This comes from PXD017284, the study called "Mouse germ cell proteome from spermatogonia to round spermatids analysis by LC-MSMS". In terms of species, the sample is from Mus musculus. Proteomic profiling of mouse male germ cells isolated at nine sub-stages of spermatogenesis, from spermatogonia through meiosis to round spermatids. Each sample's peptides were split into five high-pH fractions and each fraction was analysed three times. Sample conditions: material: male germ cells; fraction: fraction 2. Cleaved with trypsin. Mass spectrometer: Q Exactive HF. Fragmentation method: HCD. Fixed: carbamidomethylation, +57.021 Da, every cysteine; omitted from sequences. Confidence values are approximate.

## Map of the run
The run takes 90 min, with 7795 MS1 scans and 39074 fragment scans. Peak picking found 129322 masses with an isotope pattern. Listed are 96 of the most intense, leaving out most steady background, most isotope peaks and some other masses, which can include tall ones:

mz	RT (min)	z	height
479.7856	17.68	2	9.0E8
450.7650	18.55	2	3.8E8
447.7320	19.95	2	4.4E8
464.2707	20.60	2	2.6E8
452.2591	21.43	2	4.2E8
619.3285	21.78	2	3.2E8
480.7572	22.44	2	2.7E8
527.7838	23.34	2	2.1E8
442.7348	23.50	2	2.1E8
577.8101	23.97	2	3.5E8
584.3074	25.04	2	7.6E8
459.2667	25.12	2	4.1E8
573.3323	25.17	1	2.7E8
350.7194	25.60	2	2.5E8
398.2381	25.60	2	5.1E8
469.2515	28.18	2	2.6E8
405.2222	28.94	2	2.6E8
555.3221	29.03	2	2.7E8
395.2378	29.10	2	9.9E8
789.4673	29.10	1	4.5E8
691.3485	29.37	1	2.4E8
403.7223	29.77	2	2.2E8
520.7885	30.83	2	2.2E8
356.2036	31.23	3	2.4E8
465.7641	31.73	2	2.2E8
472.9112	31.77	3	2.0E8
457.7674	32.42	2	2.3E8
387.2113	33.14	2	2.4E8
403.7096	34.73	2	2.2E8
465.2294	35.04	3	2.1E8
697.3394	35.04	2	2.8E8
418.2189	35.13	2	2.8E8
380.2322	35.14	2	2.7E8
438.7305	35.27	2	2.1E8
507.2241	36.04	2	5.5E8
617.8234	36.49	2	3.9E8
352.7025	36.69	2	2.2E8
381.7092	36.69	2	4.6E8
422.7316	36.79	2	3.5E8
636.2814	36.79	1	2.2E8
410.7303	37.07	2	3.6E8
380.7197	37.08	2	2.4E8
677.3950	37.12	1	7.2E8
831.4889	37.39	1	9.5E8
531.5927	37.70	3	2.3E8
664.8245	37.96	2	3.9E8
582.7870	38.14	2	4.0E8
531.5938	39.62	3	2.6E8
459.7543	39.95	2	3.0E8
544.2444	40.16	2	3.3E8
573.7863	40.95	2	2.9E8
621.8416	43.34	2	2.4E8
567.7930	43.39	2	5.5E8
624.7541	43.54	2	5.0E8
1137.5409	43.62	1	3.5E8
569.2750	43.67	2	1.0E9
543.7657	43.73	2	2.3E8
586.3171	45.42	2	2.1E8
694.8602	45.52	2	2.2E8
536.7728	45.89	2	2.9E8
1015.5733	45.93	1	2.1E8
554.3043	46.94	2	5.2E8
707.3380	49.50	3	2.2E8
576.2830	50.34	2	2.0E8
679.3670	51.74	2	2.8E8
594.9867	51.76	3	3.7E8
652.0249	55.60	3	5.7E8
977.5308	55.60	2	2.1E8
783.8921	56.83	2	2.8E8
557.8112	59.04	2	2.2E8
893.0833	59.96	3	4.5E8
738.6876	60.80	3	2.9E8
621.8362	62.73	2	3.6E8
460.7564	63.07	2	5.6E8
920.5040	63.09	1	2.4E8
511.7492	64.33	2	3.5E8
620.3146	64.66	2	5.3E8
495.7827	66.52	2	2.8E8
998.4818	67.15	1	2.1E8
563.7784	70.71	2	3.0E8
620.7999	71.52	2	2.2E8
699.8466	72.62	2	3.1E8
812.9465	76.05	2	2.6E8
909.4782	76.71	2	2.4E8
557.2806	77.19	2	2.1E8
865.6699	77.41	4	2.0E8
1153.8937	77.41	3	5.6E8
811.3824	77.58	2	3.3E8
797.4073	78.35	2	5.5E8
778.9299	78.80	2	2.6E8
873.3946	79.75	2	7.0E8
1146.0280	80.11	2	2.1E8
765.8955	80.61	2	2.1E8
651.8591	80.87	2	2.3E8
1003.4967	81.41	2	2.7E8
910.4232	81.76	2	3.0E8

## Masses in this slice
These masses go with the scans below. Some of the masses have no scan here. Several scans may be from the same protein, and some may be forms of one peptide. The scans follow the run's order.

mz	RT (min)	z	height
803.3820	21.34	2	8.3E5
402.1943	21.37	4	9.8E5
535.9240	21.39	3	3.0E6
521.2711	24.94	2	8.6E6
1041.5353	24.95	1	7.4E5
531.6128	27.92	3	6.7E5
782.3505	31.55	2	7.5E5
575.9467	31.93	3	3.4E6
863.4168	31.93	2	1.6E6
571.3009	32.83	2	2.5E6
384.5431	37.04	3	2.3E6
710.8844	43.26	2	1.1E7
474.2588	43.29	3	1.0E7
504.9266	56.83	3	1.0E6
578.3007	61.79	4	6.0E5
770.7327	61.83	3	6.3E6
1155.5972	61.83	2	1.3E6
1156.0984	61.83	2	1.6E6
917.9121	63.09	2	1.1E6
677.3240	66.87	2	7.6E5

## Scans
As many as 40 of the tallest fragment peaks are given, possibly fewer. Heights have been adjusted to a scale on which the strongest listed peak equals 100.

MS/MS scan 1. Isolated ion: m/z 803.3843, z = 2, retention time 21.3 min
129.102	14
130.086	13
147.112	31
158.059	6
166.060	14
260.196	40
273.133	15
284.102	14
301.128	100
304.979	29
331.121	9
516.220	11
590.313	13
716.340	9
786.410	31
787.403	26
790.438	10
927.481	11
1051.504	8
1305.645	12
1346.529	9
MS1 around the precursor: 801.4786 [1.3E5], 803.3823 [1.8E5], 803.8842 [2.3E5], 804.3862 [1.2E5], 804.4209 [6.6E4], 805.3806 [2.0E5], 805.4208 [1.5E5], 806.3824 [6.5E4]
Interpretation: YHSQYHTVAGSDIK
Certainty: 99%
Protein: Phosphatidylinositol 4-kinase alpha (Pi4ka, E9Q3L2)
Fragment ions:
301.128 b2
260.196 y2
147.112 y1
273.133 a2
129.102 y1-H2O
590.313 y6
130.086 y1-NH3
1305.645 y12
927.481 y9
516.220 b4
331.121 internal-AGSD

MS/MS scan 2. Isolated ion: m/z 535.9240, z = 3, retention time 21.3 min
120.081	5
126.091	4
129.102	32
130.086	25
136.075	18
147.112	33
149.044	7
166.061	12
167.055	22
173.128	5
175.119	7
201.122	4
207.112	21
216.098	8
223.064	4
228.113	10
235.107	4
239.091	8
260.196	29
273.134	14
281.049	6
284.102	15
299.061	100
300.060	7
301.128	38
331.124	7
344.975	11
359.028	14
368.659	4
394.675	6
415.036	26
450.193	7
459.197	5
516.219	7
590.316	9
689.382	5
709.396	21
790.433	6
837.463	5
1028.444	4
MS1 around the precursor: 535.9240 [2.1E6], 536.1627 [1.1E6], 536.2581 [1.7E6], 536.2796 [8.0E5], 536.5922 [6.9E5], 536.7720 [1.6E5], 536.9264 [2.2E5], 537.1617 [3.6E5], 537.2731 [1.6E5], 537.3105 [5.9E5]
Same neutral mass as scan 1, at another charge and at about the same time. Recurring here: scan 1's b2, b4, y1, y2 and y6.
Interpretation: YHSQYHTVAGSDIK
Certainty: 99%
Protein: Phosphatidylinositol 4-kinase alpha (Pi4ka, E9Q3L2)
Fragment ions:
301.128 b2
147.112 y1
129.102 y1-H2O
260.196 y2
130.086 y1-NH3
136.075 imm(Y)
273.134 a2
590.316 y6
216.098 internal-AGS
450.193 b7-H2O++
516.219 b4
331.124 internal-AGSD
790.433 y8
459.197 b7++
689.382 y7

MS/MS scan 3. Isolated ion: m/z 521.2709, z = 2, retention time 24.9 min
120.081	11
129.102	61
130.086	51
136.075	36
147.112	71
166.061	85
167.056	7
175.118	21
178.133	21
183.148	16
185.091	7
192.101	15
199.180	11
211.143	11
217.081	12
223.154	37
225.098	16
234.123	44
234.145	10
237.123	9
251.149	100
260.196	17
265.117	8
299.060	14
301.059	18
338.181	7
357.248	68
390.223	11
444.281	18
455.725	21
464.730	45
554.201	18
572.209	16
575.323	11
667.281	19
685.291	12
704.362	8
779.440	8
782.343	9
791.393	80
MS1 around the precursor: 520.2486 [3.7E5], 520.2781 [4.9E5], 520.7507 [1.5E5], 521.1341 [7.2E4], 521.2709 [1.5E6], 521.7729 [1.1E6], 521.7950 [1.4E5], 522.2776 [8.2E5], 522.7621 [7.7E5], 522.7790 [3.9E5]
Interpretation: IHSEMSPLK
Certainty: 99%
Protein: Phosphatidylinositol 4-kinase alpha (Pi4ka, E9Q3L2)
Fragment ions:
251.149 b2
791.393 y7
147.112 y1
357.248 y3
129.102 y1-H2O
130.086 y1-NH3
464.730 y8++
223.154 a2
455.725 y8-H2O++
667.281 b6-H2O
444.281 y4
260.196 y2
183.148 internal-PL-CO
225.098 internal-HS
217.081 internal-SE
685.291 b6
211.143 internal-PL
575.323 y5
782.343 b7
704.362 y6
185.091 internal-SP
338.181 b3

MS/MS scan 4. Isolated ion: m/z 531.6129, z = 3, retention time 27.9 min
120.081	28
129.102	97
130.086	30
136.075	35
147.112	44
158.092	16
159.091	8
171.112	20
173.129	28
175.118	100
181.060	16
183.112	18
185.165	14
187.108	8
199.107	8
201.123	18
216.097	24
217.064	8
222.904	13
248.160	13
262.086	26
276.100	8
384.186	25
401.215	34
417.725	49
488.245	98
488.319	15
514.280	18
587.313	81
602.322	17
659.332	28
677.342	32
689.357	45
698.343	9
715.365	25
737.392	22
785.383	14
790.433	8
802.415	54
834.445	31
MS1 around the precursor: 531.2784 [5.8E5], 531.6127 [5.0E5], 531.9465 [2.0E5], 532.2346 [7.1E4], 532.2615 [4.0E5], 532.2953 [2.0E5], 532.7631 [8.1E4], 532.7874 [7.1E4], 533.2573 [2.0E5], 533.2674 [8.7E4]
Interpretation: KTSSVSSISQVSPER picked at isotope +1
Certainty: 99%
Protein: Phosphatidylinositol 4-kinase alpha (Pi4ka, E9Q3L2)
Fragment ions:
175.118 y1
488.245 y4
587.313 y5
802.415 y7
401.215 y3
677.342 b7
659.332 b7-H2O
173.129 internal-SI-CO
384.186 y3-NH3
715.365 y6
216.097 internal-SQ
183.112 internal-SI-H2O
201.123 internal-SI
158.092 y1-NH3
785.383 y7-NH3
698.343 y6-NH3
790.433 b8
187.108 internal-SV

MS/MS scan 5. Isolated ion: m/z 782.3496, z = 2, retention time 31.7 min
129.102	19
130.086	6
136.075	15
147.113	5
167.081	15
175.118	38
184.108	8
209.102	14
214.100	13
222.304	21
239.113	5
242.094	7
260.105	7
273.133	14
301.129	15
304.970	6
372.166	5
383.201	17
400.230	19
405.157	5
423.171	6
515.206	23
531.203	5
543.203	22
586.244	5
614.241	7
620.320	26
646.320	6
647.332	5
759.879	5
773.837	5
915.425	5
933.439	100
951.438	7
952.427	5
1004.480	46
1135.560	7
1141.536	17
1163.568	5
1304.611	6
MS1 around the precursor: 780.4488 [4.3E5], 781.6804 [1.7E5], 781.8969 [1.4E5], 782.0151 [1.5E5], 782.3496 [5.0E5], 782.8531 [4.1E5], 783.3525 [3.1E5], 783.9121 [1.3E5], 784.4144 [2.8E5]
Interpretation: QMYHAPTDCATIR
Certainty: 99%
Protein: E3 ubiquitin-protein ligase ARIH2 (Arih2, Q9Z1K6)
Fragment ions:
933.439 y8
1004.480 y9
175.118 y1
620.320 y5
543.203 b4-NH3
1141.536 y10
136.075 imm(Y)
301.129 internal-YH
209.102 internal-HA
273.133 internal-YH-CO
242.094 b2-H2O
260.105 b2
614.241 b5-NH3
1304.611 y11
423.171 b3
773.837 precursor-NH3++
915.425 y8-H2O
372.166 internal-YHA
405.157 b3-H2O

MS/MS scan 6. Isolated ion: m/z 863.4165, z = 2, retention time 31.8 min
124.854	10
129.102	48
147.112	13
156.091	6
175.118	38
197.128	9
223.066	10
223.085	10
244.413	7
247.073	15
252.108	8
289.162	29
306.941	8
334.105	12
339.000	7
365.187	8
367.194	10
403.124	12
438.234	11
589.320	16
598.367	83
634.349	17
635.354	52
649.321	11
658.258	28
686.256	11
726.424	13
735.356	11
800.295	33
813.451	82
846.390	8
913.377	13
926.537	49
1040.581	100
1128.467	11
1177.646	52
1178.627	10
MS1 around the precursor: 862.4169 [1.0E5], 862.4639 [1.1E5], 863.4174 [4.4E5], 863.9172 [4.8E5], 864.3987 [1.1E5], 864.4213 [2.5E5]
Interpretation: MDSSQHNLSQPLVNR
Certainty: 99%
Protein: DNA topoisomerase 3-alpha (Top3a, O70157)
Fragment ions:
1040.581 y9
598.367 y5
813.451 y7
1177.646 y10
926.537 y8
175.118 y1
800.295 b7
289.162 y2
658.258 a6
589.320 y10++
247.073 b2
726.424 y6
913.377 b8
403.124 b4-H2O
334.105 b3
686.256 b6
1128.467 b10
252.108 internal-HN

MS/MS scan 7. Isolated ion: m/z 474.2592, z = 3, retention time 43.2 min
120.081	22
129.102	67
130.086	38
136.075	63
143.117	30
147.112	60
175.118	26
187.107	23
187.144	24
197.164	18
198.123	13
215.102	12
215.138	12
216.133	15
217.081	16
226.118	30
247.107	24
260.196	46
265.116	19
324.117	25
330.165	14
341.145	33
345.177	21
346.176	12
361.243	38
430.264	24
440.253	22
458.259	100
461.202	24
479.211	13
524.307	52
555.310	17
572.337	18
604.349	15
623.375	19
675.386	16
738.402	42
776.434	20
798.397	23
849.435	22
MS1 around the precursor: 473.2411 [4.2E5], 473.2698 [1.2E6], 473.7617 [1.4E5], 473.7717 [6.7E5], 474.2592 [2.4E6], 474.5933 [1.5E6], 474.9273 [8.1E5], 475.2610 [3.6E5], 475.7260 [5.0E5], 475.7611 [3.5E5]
Interpretation: KSELPQDVYTIK
Certainty: 99%
Protein: Serine/threonine-protein phosphatase 2A 56 kDa regulatory subunit (Ppp2r5d, Q7TNL5)
Fragment ions:
458.259 b4
129.102 y1-H2O
136.075 imm(Y)
147.112 y1
524.307 y4
260.196 y2
738.402 y6
361.243 y3
130.086 y1-NH3
341.145 internal-PQD
226.118 internal-PQ
187.144 internal-TI-CO
247.107 internal-YT-H2O
430.264 a4
187.107 internal-DV-CO
798.397 b7
440.253 b4-H2O
849.435 y7-NH3
345.177 b3
623.375 y5
265.116 internal-YT
555.310 b5
217.081 internal-SE
216.133 b2
330.165 internal-SEL
198.123 b2-H2O
479.211 internal-DVYT
215.102 internal-DV
215.138 internal-TI

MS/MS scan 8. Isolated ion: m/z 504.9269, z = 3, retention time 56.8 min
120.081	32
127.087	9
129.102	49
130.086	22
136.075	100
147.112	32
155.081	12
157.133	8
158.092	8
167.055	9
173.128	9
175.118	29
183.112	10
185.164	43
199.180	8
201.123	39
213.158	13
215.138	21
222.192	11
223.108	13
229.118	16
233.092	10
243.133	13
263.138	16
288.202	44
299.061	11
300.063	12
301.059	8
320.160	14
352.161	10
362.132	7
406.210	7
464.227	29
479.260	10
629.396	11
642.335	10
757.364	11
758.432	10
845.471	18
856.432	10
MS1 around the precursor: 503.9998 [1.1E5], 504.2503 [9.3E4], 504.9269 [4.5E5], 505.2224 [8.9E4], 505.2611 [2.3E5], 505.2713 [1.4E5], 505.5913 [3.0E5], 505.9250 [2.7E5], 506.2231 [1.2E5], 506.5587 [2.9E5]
Interpretation: VLESDLVDHVMQK
Certainty: 99%
Protein: eIF-2-alpha kinase GCN2 (Eif2ak4, Q9QZ05)
Fragment ions:
129.102 y1-H2O
185.164 a2
147.112 y1
130.086 y1-NH3
213.158 b2
757.364 y6
856.432 y7
642.335 y5
406.210 y3

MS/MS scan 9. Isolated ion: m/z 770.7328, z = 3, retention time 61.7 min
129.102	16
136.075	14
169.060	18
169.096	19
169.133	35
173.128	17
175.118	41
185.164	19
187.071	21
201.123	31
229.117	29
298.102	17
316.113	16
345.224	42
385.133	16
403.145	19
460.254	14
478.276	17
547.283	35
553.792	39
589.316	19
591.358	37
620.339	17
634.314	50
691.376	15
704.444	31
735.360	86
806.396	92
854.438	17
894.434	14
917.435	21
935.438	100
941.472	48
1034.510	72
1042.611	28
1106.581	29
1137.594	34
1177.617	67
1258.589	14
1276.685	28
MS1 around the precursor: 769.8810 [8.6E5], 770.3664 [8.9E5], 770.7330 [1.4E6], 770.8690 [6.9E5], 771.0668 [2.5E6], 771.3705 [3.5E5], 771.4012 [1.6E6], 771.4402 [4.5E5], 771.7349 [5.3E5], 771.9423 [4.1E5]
Interpretation: LVQHILGTEDAVVEATSSDAVR
Certainty: 99%
Protein: Alpha- and gamma-adaptin-binding protein p34 (Aagab, Q8R2R3)
Fragment ions:
935.438 y9
806.396 y8
735.360 y7
1034.510 y10
1177.617 b11
634.314 y6
345.224 y3
175.118 y1
553.792 b10++
591.358 b5
547.283 y5
704.444 b6
201.123 internal-VE-CO
229.117 internal-VE
1106.581 b10
1276.685 b12
917.435 y9-H2O
185.164 a2
589.316 b11++
478.276 b4
460.254 y4
Further peaks fit a co-eluting peptide: EGESPVSYAGMLATK/2 at m/z 770.37, with b2 187.071, b3 316.113, b4 403.145, y6 620.339, y7 691.376, y8 854.438, y9 941.472, y11 1137.594

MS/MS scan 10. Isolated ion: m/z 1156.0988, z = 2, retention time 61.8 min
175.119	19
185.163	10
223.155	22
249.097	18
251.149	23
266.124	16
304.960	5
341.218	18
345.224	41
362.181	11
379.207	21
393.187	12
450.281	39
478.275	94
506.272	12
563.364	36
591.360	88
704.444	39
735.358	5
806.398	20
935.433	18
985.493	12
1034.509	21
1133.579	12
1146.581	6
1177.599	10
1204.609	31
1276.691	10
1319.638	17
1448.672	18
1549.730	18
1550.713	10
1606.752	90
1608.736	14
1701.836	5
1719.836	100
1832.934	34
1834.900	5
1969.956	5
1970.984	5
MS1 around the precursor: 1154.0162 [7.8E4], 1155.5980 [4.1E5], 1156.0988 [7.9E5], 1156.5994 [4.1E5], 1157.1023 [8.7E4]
Interpretation: LVQHILGTEDAVVEATSSDAVR picked at isotope +1
Certainty: 99%
Protein: Alpha- and gamma-adaptin-binding protein p34 (Aagab, Q8R2R3)
Fragment ions:
1719.836 y17
478.275 b4
1606.752 y16
591.360 b5
345.224 y3
450.281 a4
704.444 b6
563.364 a5
1832.934 y18
1204.609 y12
251.149 internal-HI
223.155 internal-HI-CO
1034.509 y10
379.207 internal-QHI
806.398 y8
175.119 y1
935.433 y9
1549.730 y15
1448.672 y14
341.218 b3
1319.638 y13
266.124 internal-QH
985.493 y19++
1133.579 y11
185.163 a2
1276.691 b12
1146.581 precursor-H2O++
1701.836 y17-H2O
735.358 y7
1969.956 y19

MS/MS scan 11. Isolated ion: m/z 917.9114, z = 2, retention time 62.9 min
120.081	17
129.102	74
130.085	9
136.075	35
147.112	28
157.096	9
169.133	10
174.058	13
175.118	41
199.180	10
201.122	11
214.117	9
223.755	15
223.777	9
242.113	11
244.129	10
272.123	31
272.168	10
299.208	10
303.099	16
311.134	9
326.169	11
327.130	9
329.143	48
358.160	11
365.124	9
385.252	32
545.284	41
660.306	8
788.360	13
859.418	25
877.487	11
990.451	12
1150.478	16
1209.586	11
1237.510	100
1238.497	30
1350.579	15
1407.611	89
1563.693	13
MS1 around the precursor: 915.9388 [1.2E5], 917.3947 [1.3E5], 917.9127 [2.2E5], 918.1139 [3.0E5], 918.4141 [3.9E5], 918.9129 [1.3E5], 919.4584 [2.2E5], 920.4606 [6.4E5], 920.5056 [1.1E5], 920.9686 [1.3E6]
Interpretation: DGVGVGISCMAQDCPLR
Certainty: 99%
Protein: E3 ubiquitin-protein ligase ARIH2 (Arih2, Q9Z1K6)
Fragment ions:
1237.510 y10
1407.611 y12
129.102 internal-GV-CO
329.143 b4
545.284 y4
175.118 y1
385.252 y3
272.123 b3
859.418 y7
1150.478 y9
1350.579 y11
1563.693 y14
788.360 y6
990.451 y8
201.122 internal-IS
244.129 a3
311.134 b4-H2O
214.117 internal-GVG
157.096 internal-GV
660.306 y5

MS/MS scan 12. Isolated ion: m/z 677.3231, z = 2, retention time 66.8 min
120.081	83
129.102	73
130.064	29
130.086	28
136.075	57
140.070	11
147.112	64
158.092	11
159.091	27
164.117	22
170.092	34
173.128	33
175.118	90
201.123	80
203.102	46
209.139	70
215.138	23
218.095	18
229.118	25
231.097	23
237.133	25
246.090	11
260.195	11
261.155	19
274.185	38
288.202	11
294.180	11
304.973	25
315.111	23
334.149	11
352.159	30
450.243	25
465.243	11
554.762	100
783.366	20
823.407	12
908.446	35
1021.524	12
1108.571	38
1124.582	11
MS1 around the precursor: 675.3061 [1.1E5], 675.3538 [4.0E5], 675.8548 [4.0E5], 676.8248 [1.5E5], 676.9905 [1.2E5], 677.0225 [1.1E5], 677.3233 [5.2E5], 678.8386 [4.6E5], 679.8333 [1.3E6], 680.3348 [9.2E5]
Interpretation: NMSLTLEDFQR
Certainty: 99%
Protein: Ankyrin repeat domain 50 (Ankrd50, F7BE84)
Fragment ions:
175.118 y1
120.081 imm(F)
1108.571 y9
908.446 y7
450.243 y3
315.111 b3-H2O
218.095 a2
1021.524 y8
246.090 b2
158.092 y1-NH3

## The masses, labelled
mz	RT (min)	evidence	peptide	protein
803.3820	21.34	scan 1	YHSQYHTVAGSDIK	Pi4ka
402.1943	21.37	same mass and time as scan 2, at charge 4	YHSQYHTVAGSDIK	Pi4ka
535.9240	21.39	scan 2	YHSQYHTVAGSDIK	Pi4ka
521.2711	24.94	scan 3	IHSEMSPLK	Pi4ka
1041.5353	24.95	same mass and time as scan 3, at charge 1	IHSEMSPLK	Pi4ka
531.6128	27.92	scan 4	KTSSVSSISQVSPER picked at isotope +1	Pi4ka
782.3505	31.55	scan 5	QMYHAPTDCATIR	Arih2
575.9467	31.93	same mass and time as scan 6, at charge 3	MDSSQHNLSQPLVNR	Top3a
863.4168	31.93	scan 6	MDSSQHNLSQPLVNR	Top3a
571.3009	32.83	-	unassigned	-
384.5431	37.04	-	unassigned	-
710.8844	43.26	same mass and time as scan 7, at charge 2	KSELPQDVYTIK	Ppp2r5d
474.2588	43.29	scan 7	KSELPQDVYTIK	Ppp2r5d
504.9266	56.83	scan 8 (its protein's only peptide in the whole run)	VLESDLVDHVMQK	Eif2ak4 (rests on one peptide)
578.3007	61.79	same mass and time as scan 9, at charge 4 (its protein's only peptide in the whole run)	LVQHILGTEDAVVEATSSDAVR	Aagab (rests on one peptide)
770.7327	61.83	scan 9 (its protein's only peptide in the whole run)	LVQHILGTEDAVVEATSSDAVR	Aagab (rests on one peptide)
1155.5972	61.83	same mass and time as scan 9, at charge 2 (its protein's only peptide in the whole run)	LVQHILGTEDAVVEATSSDAVR	Aagab (rests on one peptide)
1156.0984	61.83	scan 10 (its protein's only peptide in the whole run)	LVQHILGTEDAVVEATSSDAVR picked at isotope +1	Aagab (rests on one peptide)
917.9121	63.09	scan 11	DGVGVGISCMAQDCPLR	Arih2
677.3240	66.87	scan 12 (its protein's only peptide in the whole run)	NMSLTLEDFQR	Ankrd50 (rests on one peptide)

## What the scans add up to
- Scans 1, 2, 3 and 4: 3 peptides of Phosphatidylinositol 4-kinase alpha (Pi4ka, E9Q3L2). These scans cover residues 257-271, 427-435 and 527-540 of its 2105 residues.
- Scans 5 and 11: 2 peptides of E3 ubiquitin-protein ligase ARIH2 (Arih2, Q9Z1K6). These scans cover residues 174-190 and 261-273 of its 492 residues.